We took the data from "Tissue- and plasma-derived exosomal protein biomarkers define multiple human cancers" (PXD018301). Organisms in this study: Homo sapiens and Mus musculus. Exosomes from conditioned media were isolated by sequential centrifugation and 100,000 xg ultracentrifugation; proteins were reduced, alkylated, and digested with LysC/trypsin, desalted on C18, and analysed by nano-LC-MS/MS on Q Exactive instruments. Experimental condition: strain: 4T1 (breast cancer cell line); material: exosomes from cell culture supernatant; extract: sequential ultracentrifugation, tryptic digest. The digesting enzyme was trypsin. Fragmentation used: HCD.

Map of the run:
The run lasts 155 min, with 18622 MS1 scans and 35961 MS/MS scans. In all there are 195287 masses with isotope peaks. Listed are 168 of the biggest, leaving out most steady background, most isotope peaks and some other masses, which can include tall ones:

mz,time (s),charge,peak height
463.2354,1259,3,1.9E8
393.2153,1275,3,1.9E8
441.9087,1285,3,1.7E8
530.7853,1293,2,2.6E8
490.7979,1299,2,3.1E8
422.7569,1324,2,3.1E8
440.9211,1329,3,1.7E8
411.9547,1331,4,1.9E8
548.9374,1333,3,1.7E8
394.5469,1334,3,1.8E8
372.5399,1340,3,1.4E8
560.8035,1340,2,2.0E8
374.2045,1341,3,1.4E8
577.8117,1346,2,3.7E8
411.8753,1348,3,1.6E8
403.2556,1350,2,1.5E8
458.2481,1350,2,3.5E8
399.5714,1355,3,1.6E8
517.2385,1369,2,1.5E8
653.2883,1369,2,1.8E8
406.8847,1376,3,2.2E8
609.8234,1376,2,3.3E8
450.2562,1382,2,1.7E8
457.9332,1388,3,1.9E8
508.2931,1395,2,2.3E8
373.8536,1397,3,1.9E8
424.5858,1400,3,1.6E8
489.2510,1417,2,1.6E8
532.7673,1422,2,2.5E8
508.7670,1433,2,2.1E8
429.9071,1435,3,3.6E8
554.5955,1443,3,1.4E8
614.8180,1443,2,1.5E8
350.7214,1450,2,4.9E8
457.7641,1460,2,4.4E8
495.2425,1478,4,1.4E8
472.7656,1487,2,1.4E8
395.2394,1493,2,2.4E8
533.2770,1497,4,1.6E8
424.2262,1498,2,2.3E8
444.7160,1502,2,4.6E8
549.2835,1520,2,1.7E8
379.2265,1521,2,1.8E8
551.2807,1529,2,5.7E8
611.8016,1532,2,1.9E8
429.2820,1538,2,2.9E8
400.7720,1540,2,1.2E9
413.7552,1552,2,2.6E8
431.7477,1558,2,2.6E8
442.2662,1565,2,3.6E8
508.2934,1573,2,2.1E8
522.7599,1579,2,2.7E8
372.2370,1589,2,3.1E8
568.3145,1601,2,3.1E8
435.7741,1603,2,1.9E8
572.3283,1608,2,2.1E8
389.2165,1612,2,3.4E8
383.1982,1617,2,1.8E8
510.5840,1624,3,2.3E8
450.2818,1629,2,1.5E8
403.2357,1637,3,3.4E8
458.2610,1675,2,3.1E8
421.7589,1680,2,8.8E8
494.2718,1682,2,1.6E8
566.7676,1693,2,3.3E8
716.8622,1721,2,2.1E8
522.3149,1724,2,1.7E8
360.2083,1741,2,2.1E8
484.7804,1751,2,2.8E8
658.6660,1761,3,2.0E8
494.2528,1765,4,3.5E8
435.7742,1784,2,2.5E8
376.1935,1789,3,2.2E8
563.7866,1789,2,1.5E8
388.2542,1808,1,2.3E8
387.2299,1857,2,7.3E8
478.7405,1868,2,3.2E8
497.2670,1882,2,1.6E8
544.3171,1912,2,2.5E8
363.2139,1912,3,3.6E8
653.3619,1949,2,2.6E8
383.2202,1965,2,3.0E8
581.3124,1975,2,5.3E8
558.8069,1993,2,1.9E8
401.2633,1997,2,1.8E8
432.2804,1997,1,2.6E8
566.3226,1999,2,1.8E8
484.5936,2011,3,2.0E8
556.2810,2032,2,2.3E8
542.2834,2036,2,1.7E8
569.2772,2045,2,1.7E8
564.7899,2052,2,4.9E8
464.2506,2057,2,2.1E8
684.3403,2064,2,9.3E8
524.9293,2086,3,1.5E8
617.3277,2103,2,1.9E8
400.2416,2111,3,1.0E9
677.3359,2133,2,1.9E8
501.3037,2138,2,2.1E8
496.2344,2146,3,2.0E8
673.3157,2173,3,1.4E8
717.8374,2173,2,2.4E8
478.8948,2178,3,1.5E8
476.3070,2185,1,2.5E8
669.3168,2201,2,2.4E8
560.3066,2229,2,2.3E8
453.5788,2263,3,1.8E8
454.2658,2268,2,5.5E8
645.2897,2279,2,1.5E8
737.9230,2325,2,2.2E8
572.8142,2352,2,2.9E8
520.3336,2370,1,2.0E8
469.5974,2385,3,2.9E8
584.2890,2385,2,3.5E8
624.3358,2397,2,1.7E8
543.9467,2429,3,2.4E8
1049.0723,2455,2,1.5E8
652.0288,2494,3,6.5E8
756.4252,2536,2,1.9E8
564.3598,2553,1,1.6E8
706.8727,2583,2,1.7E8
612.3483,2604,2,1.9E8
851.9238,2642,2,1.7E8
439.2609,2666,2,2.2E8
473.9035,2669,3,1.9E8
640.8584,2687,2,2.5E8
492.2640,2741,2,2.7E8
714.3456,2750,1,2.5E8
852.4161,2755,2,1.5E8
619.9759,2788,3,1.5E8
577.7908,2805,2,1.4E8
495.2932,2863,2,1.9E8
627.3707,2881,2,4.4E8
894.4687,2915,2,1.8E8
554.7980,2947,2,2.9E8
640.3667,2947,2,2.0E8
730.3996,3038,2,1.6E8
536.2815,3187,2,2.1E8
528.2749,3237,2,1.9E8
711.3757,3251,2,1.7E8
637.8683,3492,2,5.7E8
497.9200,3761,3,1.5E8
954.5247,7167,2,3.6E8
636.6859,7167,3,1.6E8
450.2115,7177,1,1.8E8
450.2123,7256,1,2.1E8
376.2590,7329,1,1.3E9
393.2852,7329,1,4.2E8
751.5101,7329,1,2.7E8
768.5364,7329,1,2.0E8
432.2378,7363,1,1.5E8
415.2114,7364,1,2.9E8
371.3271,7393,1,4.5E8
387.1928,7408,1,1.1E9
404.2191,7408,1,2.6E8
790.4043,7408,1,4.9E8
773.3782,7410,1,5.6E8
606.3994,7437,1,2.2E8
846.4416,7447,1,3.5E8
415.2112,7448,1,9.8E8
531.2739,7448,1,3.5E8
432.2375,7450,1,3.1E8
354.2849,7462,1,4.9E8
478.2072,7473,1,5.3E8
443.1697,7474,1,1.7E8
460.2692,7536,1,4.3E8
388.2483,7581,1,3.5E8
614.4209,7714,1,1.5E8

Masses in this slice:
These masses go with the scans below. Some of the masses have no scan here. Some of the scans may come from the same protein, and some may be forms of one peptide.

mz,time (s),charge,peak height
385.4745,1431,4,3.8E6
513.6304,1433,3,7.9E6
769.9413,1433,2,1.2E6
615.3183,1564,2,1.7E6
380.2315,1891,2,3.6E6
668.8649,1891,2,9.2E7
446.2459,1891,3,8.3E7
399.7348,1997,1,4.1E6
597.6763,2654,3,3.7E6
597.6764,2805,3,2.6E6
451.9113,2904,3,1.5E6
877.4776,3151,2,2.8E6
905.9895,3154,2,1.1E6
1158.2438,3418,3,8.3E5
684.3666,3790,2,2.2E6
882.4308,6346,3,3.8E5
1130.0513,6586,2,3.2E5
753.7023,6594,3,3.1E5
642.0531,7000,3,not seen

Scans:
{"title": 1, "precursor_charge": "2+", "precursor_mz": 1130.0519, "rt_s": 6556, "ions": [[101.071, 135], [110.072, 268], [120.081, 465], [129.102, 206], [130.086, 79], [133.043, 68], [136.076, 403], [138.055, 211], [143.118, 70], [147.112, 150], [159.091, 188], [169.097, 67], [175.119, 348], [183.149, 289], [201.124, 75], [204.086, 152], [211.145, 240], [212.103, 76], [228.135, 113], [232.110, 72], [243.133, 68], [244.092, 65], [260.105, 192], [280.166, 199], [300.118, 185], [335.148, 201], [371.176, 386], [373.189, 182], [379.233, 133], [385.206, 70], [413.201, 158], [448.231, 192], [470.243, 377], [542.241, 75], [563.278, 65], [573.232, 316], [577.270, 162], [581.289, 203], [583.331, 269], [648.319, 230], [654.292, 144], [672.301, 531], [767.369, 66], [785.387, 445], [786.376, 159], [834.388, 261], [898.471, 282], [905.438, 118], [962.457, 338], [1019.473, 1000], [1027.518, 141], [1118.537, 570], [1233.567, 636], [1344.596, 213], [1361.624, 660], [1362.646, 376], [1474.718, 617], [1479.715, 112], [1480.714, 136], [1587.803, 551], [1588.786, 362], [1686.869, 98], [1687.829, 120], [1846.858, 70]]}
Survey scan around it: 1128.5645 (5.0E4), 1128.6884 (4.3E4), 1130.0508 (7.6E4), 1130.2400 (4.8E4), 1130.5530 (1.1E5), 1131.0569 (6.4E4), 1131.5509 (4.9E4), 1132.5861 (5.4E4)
Interpretation: SDPLC(cam)VLLQDVGGAWAELC(cam)R, probability 99%
From: Copine-1 (Cpne1, Q8C166)
Marked peaks:
mz,ion
1019.473,y9
1361.624,y12
1233.567,y11
1474.718,y13
1118.537,y10
1587.803,y14
672.301,b6
785.387,b7
371.176,int. PLC(cam)
470.243,int. PLC(cam)V
175.119,y1
962.457,y8
573.232,b5
183.149,int. PL-CO
898.471,b8
583.331,int. PLC(cam)VL
834.388,y6
211.145,int. PL
648.319,y5
1344.596,y12-NH3
335.148,y2
448.231,y3
260.105,int. C(cam)V
159.091,imm(W)
300.118,b3
373.189,int. LC(cam)V
577.270,y4
413.201,b4
654.292,b6-H2O
101.071,imm(Q)
905.438,y7
1686.869,y15
232.110,int. C(cam)V-CO
385.206,a4
243.133,int. EL
133.043,imm(C(cam))
767.369,b7-H2O
244.092,int. QD

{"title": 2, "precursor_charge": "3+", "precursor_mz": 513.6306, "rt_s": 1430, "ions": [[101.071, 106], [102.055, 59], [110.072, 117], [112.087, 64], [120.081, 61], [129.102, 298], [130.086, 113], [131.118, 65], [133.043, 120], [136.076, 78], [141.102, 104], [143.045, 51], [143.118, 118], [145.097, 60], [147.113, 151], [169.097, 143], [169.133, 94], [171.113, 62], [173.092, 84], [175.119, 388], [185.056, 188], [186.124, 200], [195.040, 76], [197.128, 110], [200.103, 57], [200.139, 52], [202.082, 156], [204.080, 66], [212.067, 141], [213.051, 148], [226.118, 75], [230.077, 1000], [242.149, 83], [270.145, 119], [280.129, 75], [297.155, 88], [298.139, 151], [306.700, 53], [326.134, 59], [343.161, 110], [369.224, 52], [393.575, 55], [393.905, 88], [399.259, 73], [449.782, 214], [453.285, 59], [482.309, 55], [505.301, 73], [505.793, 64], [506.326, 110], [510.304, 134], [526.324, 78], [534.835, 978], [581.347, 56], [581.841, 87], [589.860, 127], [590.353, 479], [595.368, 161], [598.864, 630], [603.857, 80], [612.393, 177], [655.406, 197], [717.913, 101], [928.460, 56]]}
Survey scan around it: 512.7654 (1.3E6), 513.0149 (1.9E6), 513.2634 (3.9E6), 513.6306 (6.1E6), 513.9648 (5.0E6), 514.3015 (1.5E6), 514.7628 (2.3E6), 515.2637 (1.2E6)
Interpretation: DNIQGITK(cam)PAIRR, probability 90%
From: Histone H4 (H4c1, P62806)
Marked peaks:
mz,ion
230.077,b2
534.835,y9++
598.864,y10++
590.353,y10-NH3++
175.119,y1
449.782,y7++
655.406,y11++
612.393,y5
595.368,y5-NH3
202.082,a2
213.051,b2-NH3
169.097,int. PA
212.067,b2-H2O
589.860,y10-H2O++
143.118,int. GI-CO
343.161,b3
506.326,y8++
101.071,imm(Q)
141.102,int. PA-CO
242.149,int. IQ
526.324,y9-NH3++
399.259,y6++
112.087,imm(R-NH3)
171.113,int. GI
326.134,b3-NH3
306.700,y5++

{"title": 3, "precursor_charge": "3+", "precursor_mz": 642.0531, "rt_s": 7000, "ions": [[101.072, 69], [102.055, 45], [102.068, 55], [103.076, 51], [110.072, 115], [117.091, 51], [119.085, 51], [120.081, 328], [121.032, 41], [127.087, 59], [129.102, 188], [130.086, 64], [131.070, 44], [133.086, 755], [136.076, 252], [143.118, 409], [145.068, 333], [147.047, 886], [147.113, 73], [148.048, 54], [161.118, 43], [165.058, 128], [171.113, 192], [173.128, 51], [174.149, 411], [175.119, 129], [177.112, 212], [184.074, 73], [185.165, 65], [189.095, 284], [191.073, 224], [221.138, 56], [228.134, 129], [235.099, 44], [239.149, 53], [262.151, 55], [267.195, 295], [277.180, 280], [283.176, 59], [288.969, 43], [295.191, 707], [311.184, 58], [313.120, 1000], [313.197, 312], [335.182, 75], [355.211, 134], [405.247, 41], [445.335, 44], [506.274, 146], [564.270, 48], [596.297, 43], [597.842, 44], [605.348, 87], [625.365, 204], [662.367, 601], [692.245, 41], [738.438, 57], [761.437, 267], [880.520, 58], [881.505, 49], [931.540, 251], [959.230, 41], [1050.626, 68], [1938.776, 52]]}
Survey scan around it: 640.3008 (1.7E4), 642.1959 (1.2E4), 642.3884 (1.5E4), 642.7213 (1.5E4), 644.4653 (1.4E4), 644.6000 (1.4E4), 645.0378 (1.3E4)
Interpretation: AVGIAGVGLAALGLVGVMLSR, probability 99%
From: Phospholipase A and acyltransferase 3 (Plaat3, Q8R3U1)
Marked peaks:
mz,ion
662.367,y6
143.118,a2
761.437,y7
931.540,y9
625.365,b8
171.113,b2
506.274,y4
175.119,y1
228.134,b3
605.348,y5
1050.626,b13
880.520,b11
262.151,y2

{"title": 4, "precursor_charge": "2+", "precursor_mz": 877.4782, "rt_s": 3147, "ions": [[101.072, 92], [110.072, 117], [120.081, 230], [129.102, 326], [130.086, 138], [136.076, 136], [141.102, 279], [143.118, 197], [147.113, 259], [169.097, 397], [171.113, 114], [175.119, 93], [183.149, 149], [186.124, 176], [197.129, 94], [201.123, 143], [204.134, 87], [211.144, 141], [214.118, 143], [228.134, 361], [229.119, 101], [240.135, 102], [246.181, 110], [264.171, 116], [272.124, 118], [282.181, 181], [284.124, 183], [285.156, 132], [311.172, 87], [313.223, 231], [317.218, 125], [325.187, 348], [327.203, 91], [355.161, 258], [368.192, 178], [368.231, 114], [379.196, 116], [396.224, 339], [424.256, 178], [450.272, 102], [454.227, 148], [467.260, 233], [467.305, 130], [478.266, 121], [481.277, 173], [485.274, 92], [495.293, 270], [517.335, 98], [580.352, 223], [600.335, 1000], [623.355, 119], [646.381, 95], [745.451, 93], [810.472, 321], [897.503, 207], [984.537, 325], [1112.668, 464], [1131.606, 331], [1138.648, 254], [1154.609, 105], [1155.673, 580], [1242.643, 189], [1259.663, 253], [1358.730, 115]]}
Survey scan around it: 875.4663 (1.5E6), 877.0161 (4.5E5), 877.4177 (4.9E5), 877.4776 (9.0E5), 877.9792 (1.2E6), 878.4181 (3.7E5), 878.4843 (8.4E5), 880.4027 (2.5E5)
Interpretation: APLNVQFSSPLPGEAVK, probability 99%
From: Filamin-B (Flnb, Q80X90)
Marked peaks:
mz,ion
600.335,y6
169.097,b2
228.134,int. LN
325.187,int. PLN
396.224,b4
1131.606,y11
129.102,y1-H2O
984.537,y10
810.472,y8
141.102,a2
495.293,b5
147.113,y1
355.161,int. PGEA
1259.663,y12
120.081,imm(F)
897.503,y9
143.118,int. AV-CO
1242.643,y12-NH3
284.124,int. PGE
282.181,b3
424.256,int. PLNV
186.124,int. NV-CO
183.149,int. PL-CO
454.227,int. PGEAV
214.118,int. NV
211.144,int. PL
130.086,y1-NH3
317.218,y3
478.266,b5-NH3
623.355,b6
272.124,int. SSP
264.171,b3-H2O
379.196,b4-NH3
1358.730,y13
368.231,a4
171.113,int. AV
246.181,y2
101.072,imm(Q)
485.274,y5-H2O
327.203,int. LNV

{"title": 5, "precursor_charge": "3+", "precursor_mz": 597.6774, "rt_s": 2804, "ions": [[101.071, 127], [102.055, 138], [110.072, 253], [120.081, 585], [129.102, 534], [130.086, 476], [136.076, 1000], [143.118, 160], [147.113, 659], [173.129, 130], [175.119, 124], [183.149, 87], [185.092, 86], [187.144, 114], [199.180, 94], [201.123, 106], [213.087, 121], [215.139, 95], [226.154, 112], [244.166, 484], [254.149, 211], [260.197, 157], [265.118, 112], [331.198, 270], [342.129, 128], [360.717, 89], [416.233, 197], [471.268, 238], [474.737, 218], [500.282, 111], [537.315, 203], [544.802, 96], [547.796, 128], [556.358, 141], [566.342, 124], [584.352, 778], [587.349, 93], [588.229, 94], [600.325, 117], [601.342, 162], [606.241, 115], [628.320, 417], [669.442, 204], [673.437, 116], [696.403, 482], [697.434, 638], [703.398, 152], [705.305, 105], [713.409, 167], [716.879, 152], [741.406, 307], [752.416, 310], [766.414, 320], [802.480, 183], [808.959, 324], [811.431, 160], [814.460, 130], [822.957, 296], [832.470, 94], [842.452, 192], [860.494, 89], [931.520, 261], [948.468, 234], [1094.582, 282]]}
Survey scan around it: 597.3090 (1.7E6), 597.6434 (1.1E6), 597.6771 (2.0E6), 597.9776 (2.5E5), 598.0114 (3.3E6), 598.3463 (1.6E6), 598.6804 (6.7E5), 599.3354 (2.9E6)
Interpretation: (cam)-RISGLIYEETRGVLK, probability 65%
From: Histone H4 (H4c1, P62806), if the peptide is right
Marked peaks:
mz,ion
136.076,imm(Y)
584.352,b5
147.113,y1
697.434,b6
129.102,y1-H2O
130.086,y1-NH3
766.414,b13++
822.957,b14++
1094.582,y9
931.520,y8
471.268,b4
669.442,a6
802.480,y7
260.197,y2
716.879,b12++
556.358,a5
102.055,imm(E)
173.129,int. IS-CO
547.796,y9++
566.342,b5-H2O
673.437,y6
201.123,int. IS
860.494,b7

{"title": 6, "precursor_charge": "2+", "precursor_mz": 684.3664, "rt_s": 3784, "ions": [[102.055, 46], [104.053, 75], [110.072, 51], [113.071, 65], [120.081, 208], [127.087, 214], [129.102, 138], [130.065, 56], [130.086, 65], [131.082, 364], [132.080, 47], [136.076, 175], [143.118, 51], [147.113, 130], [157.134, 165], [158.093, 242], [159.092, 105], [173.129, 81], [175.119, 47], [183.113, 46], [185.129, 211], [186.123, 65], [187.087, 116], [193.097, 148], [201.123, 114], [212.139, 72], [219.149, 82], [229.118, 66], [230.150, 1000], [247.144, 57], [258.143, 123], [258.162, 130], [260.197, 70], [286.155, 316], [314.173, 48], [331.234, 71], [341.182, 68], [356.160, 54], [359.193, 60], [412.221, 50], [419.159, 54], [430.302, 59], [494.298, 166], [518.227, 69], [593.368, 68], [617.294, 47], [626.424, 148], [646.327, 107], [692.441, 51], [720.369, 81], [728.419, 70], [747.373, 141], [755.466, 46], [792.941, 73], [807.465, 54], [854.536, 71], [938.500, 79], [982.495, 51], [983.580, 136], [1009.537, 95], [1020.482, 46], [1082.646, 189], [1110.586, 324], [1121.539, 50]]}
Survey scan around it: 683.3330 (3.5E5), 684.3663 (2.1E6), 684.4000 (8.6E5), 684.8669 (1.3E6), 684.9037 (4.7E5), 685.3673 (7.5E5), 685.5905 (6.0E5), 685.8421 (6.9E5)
Interpretation: (cam)-TVTAMDVVYALK, probability 60%
From: Histone H4 (H4c1, P62806), if the peptide is right
Marked peaks:
mz,ion
230.150,a2
131.082,a1
1110.586,y10
185.129,int. AL
136.076,imm(Y)
494.298,y4
157.134,int. AL-CO
129.102,y1-H2O
147.113,y1
258.143,b2
201.123,int. VT
1009.537,y9
173.129,int. VT-CO
938.500,y8
104.053,imm(M)
331.234,y3
260.197,y2
341.182,b3-H2O
593.368,y5
130.086,y1-NH3
359.193,b3
807.465,y7
419.159,int. TAMD
692.441,y6
412.221,b4-H2O
314.173,int. DVV
183.113,int. VT-H2O

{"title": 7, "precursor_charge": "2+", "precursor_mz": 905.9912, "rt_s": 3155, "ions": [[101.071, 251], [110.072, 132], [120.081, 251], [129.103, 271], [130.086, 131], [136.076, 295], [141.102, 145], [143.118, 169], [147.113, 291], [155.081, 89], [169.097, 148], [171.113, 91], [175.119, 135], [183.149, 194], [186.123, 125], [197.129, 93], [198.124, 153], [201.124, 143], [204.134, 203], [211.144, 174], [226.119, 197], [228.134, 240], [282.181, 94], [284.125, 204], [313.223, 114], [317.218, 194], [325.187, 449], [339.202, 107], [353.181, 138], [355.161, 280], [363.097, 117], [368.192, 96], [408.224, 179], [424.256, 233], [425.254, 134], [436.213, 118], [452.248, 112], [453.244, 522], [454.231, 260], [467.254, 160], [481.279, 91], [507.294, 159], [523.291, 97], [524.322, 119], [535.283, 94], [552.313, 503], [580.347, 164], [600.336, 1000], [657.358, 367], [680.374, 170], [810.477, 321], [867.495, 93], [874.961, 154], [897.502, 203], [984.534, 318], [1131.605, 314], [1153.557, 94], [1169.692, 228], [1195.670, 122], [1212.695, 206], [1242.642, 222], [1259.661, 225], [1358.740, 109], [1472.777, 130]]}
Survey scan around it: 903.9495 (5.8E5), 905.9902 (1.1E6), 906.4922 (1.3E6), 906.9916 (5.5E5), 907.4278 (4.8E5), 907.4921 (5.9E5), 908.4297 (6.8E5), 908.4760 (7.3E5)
Compared with scan 4, this peptide measures about 57.03 Da heavier. The peaks in common include that scan's y3, y6, y8, y9, y10, y11, y12 and y13. Shifted by that mass: scan 4's b2 to 226.119, b3 to 339.202, b4 to 453.244, b5 to 552.313, b6 to 680.374.
Interpretation: (cam)-APLNVQFSSPLPGEAVK, probability 70%
From: Filamin-B (Flnb, Q80X90), if the peptide is right
Marked peaks:
mz,ion
600.336,y6
453.244,b4
552.313,b5
325.187,int. PLN
810.477,y8
984.534,y10
1131.605,y11
147.113,y1
355.161,int. PGEA
129.103,y1-H2O
454.231,int. PGEAV
120.081,imm(F)
101.071,a1
228.134,int. LN
424.256,int. PLNV
1259.661,y12
1242.642,y12-NH3
284.125,int. PGE
897.502,y9
226.119,b2
183.149,int. PL-CO
317.218,y3
211.144,int. PL
680.374,b6
143.118,int. AV-CO
198.124,a2
425.254,a4
130.086,y1-NH3
1472.777,y14
524.322,a5
1358.740,y13
339.202,b3
535.283,b5-NH3
171.113,int. AV
155.081,int. PG

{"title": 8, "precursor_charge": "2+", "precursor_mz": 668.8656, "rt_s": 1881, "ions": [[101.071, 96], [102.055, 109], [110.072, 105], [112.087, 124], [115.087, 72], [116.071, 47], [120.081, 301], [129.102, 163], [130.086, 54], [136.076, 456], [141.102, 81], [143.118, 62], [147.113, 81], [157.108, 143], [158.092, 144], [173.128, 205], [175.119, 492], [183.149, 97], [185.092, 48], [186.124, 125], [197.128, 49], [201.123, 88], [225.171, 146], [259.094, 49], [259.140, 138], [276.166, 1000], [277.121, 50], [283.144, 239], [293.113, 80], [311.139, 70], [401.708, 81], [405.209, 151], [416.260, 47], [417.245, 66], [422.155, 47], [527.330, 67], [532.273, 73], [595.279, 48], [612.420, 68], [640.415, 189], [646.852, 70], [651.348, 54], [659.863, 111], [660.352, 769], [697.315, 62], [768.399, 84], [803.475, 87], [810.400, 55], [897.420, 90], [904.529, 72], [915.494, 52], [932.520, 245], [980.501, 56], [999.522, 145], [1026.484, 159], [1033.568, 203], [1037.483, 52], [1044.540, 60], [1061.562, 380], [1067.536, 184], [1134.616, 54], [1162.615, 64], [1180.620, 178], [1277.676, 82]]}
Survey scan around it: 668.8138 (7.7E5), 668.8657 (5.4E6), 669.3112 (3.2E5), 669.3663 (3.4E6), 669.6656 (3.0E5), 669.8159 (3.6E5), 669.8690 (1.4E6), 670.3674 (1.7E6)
Interpretation: RISGLIYEETR, probability 99%
From: Histone H4 (H4c1, P62806)
Marked peaks:
mz,ion
276.166,y2
660.352,parent-NH3++
175.119,y1
136.076,imm(Y)
1061.562,b9
932.520,b8
173.128,int. IS-CO
1033.568,a9
640.415,b6
1067.536,y9
1180.620,y10
405.209,y3
158.092,y1-NH3
157.108,y1-H2O
259.140,y2-NH3
112.087,imm(R-NH3)
659.863,parent-H2O++
102.055,imm(E)
201.123,int. IS
803.475,b7
293.113,int. YE
904.529,a8
612.420,a6
527.330,b5
1162.615,b10
697.315,y5
1044.540,b9-NH3
980.501,y8
810.400,y6
1134.616,a10
915.494,b8-NH3
259.094,int. EE
422.155,int. YEE

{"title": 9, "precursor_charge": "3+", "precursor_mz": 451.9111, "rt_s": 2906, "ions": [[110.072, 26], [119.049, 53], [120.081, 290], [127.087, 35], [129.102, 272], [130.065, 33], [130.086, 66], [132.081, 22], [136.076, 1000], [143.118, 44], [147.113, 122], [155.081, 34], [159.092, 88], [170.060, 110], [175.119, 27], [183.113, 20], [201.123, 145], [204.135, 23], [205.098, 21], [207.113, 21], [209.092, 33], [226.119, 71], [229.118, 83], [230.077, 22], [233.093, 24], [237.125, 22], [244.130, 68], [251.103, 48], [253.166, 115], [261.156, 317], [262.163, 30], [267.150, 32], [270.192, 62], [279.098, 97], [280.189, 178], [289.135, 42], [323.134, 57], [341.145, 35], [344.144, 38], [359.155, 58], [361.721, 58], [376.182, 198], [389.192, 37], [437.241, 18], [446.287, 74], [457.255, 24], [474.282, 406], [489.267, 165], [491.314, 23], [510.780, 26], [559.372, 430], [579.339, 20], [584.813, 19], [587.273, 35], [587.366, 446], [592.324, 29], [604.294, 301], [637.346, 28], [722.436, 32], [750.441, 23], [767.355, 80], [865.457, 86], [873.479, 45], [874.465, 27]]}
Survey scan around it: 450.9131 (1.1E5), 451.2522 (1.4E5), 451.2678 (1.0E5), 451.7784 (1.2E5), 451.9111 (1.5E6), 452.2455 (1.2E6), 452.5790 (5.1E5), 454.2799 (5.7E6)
Interpretation: LRFGIYDIDNK, probability 99%
From: Copine-1 (Cpne1, Q8C166)
Marked peaks:
mz,ion
136.076,imm(Y)
587.366,b5
559.372,a5
474.282,b4
261.156,y2
604.294,y5
120.081,imm(F)
129.102,y1-H2O
376.182,y3
489.267,y4
201.123,int. DI-CO
147.113,y1
253.166,b2-NH3
279.098,int. YD
865.457,b7
229.118,int. DI
767.355,y6
446.287,a4
244.130,y2-NH3
130.086,y1-NH3
270.192,b2
359.155,y3-NH3
251.103,int. YD-CO
344.144,int. DID
587.273,y5-NH3
127.087,b2-NH3++
457.255,b4-NH3
230.077,int. DN
205.098,int. FG

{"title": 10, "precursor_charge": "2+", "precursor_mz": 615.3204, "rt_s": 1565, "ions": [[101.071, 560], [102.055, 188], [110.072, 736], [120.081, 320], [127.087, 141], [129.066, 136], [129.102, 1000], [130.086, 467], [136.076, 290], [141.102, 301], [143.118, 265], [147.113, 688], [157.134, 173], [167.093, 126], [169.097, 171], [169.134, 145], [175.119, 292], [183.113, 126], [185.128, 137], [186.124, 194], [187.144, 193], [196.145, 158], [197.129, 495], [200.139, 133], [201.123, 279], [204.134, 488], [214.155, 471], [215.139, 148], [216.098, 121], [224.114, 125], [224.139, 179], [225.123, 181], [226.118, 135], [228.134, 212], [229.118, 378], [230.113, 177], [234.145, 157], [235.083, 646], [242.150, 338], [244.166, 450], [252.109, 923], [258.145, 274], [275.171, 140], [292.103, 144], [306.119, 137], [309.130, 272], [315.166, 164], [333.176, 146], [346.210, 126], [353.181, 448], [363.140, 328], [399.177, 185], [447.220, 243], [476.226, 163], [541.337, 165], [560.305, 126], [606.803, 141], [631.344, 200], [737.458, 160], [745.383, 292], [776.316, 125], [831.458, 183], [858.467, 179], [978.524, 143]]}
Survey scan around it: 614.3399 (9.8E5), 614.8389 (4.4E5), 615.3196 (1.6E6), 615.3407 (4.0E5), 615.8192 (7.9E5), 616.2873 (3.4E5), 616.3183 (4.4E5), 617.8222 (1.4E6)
Interpretation: NHFTVALNE(cam)K, probability 75%
From: Sulfotransferase 1E1 (SULT1E1, P49888, Homo sapiens), if the peptide is right
Marked peaks:
mz,ion
129.102,y1-H2O
252.109,b2
110.072,imm(H)
147.113,y1
235.083,b2-NH3
130.086,y1-NH3
120.081,imm(F)
447.220,y3
631.344,y5
399.177,b3
831.458,y7
315.166,y2-H2O
333.176,y2
978.524,y8
606.803,parent-NH3++
560.305,y4
224.114,a2

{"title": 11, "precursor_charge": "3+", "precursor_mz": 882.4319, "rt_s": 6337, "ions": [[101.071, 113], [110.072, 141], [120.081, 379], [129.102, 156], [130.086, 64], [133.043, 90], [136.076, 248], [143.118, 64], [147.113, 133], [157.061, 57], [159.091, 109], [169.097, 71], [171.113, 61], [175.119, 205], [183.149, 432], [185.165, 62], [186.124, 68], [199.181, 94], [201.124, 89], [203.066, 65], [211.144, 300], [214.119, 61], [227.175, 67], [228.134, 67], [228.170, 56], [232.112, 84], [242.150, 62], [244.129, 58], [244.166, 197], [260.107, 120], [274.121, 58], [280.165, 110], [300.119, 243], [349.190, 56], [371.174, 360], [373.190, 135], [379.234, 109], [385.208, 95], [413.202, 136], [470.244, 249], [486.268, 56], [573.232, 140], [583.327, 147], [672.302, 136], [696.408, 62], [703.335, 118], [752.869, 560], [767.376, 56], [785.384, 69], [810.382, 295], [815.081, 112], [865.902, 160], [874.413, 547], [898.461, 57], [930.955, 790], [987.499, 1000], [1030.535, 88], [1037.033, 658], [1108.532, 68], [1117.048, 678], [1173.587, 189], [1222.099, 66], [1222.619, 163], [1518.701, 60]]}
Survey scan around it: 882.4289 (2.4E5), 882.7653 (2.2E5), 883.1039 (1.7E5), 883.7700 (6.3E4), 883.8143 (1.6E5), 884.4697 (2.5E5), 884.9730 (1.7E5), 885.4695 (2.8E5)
Relative to scan 1, the neutral mass is about 386.18 Da heavier. Recurring here: that scan's b3, b4, b5, b6, b7, b8 and y1.
Interpretation: SDPLC(cam)VLLQDVGGAWAELC(cam)RTER, probability 99%
From: Copine-1 (Cpne1, Q8C166)
Marked peaks:
mz,ion
987.499,y17++
930.955,y16++
1117.048,y19++
1037.033,y18++
752.869,y13++
874.413,y15++
183.149,int. PL-CO
371.174,int. PLC(cam)
211.144,int. PL
810.382,y14++
470.244,int. PLC(cam)V
300.119,b3
175.119,y1
1173.587,y20++
1222.619,b11-H2O
865.902,y15-NH3++
583.327,int. PLC(cam)VL
573.232,b5
413.202,b4
672.302,b6
373.190,int. LC(cam)V
260.107,int. C(cam)V
703.335,y12++
101.071,imm(Q)
815.081,y21+++
159.091,imm(W)
385.208,a4
199.181,int. LL-CO
133.043,imm(C(cam))
232.112,int. C(cam)V-CO
785.384,b7
1108.532,y19-NH3++
227.175,int. LL
203.066,b2
696.408,int. PLC(cam)VLL
242.150,int. LQ
214.119,int. VGG
274.121,int. LC(cam)
898.461,b8
767.376,b7-H2O

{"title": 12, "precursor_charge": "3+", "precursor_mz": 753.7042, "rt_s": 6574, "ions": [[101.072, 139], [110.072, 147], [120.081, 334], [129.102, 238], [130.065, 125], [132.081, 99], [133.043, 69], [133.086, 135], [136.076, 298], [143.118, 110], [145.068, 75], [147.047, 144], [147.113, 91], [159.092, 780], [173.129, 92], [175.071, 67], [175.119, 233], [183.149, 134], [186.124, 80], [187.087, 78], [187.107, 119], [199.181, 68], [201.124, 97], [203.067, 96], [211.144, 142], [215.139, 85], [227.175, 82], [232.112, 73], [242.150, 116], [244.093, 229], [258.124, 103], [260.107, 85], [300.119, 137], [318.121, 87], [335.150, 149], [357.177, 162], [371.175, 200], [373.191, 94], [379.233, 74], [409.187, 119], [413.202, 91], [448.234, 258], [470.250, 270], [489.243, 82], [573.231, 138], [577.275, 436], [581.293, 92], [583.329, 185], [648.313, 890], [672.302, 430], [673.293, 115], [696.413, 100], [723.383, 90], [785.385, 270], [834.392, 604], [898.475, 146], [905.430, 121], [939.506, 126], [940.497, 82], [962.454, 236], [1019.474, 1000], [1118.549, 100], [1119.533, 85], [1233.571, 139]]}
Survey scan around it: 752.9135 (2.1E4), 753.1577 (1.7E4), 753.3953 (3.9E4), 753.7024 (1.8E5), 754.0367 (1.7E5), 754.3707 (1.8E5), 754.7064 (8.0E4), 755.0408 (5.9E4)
Same neutral mass as scan 1, at another charge and at about the same time. Shared peaks include scan 1's y4, y5, y6, y7, y8, y9, y10 and y11.
Interpretation: SDPLC(cam)VLLQDVGGAWAELC(cam)R, probability 99%
From: Copine-1 (Cpne1, Q8C166)
Marked peaks:
mz,ion
1019.474,y9
648.313,y5
159.092,imm(W)
834.392,y6
577.275,y4
672.302,b6
785.385,b7
448.234,y3
962.454,y8
175.119,y1
244.093,int. QD
371.175,int. PLC(cam)
583.329,int. PLC(cam)VL
357.177,int. LQD
335.150,y2
898.475,b8
211.144,int. PL
101.072,imm(Q)
1233.571,y11
573.231,b5
300.119,b3
183.149,int. PL-CO
905.430,y7
409.187,y6-NH3++
242.150,int. LQ
258.124,int. AW
696.413,int. PLC(cam)VLL
1118.549,y10
203.067,b2
373.191,int. LC(cam)V
413.202,b4
318.121,y2-NH3
260.107,int. C(cam)V
227.175,int. LL
232.112,int. C(cam)V-CO
133.043,imm(C(cam))
199.181,int. LL-CO
175.071,a2

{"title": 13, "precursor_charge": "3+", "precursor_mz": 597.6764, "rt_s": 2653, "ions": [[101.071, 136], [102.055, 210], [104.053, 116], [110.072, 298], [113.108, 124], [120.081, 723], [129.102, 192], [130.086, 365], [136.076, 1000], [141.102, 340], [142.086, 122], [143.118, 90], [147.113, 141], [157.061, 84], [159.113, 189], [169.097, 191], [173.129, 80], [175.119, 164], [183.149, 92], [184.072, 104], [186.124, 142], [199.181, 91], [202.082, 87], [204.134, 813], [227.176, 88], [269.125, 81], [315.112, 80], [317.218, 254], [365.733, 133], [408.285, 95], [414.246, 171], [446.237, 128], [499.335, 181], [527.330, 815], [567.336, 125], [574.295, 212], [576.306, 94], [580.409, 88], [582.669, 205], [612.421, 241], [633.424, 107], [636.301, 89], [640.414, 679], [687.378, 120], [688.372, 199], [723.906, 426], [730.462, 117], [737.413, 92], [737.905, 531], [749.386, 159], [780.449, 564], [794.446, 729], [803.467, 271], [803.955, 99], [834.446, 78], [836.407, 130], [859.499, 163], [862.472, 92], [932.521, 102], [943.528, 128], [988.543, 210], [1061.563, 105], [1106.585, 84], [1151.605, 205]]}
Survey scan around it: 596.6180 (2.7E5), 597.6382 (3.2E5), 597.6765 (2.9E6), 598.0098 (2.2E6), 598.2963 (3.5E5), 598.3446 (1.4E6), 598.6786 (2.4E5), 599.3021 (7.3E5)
Interpretation: not identified

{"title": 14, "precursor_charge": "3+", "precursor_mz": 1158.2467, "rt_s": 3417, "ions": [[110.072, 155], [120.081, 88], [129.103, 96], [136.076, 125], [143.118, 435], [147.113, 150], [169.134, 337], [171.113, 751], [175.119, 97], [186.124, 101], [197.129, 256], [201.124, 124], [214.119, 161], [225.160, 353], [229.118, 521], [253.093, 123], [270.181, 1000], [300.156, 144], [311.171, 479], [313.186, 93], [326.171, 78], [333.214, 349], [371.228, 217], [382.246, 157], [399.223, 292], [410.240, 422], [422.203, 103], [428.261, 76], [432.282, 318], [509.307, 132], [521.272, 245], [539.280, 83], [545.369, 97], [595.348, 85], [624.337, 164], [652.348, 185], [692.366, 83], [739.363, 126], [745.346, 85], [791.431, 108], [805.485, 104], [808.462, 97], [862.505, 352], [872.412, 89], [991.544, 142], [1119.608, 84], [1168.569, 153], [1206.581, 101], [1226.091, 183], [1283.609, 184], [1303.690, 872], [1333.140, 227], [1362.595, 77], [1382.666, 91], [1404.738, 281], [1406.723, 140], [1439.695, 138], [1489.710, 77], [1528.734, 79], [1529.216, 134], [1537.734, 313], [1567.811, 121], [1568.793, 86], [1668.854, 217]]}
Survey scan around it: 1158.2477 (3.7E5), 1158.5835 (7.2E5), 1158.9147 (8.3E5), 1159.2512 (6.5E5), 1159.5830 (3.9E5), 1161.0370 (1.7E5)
Interpretation: GLVEPVNVVDN(deam)GDGTHTVTYTPSQEGPYIVSVK, probability 98%
From: Filamin-B (Flnb, Q80X90)
Marked peaks:
mz,ion
270.181,b3
1303.690,y12
171.113,b2
229.118,int. VE
311.171,int. PVN
143.118,a2
410.240,int. PVNV
862.505,y8
333.214,y3
169.134,int. PV-CO
432.282,y4
1537.734,y29++
399.223,b4
1404.738,y13
197.129,int. PV
1333.140,y25++
1668.854,y15
371.228,a4
652.348,y12++
1283.609,y24++
1226.091,y23++
624.337,int. PVNVVD
214.119,int. VN
110.072,imm(H)
1168.569,y22++
147.113,y1
991.544,y9
1439.695,y27++
509.307,int. PVNVV
136.076,imm(Y)
201.124,int. TV
1567.811,y14
791.431,b8-NH3
805.485,y7
186.124,int. VN-CO
808.462,b8
545.369,y5
129.103,y1-H2O
313.186,int. VNV
1382.666,y26++
595.348,b6
1119.608,y10
692.366,b7-NH3
1528.734,y29-H2O++
326.171,int. VEP

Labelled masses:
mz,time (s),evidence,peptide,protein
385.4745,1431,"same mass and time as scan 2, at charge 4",DNIQGITK(cam)PAIRR,H4c1
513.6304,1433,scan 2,DNIQGITK(cam)PAIRR,H4c1
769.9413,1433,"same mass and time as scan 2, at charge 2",DNIQGITK(cam)PAIRR,H4c1
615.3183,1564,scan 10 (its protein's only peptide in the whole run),NHFTVALNE(cam)K (uncertain),"SULT1E1, if the peptide is right (rests on one peptide)"
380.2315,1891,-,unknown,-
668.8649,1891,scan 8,RISGLIYEETR,H4c1
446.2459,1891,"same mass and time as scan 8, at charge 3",RISGLIYEETR,H4c1
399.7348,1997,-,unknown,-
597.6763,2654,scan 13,unknown,-
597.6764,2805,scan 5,(cam)-RISGLIYEETRGVLK (uncertain),"H4c1, if the peptide is right"
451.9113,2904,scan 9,LRFGIYDIDNK,Cpne1
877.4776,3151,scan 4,APLNVQFSSPLPGEAVK,Flnb
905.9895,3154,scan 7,(cam)-APLNVQFSSPLPGEAVK (uncertain),"Flnb, if the peptide is right"
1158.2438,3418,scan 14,GLVEPVNVVDN(deam)GDGTHTVTYTPSQEGPYIVSVK,Flnb
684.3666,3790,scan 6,(cam)-TVTAMDVVYALK (uncertain),"H4c1, if the peptide is right"
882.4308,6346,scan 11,SDPLC(cam)VLLQDVGGAWAELC(cam)RTER,Cpne1
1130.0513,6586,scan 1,SDPLC(cam)VLLQDVGGAWAELC(cam)R,Cpne1
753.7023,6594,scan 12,SDPLC(cam)VLLQDVGGAWAELC(cam)R,Cpne1
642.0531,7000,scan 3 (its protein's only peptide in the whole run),AVGIAGVGLAALGLVGVMLSR,Plaat3 (rests on one peptide)

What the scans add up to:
- Scans 1, 9, 11 and 12: 3 peptides of Copine-1 (Cpne1, Q8C166). These scans cover residues 26-48 and 73-83 of its 536 residues.
- Scans 2 and 8: 2 peptides of Histone H4 (H4c1, P62806). These scans cover residues 25-37 and 46-56 of its 103 residues. Scans 5 and 6 may belong here too.
- Scans 4 and 14: 2 peptides of Filamin-B (Flnb, Q80X90). These scans cover residues 878-894 and 1464-1496 of its 2602 residues. Scan 7 may belong here too.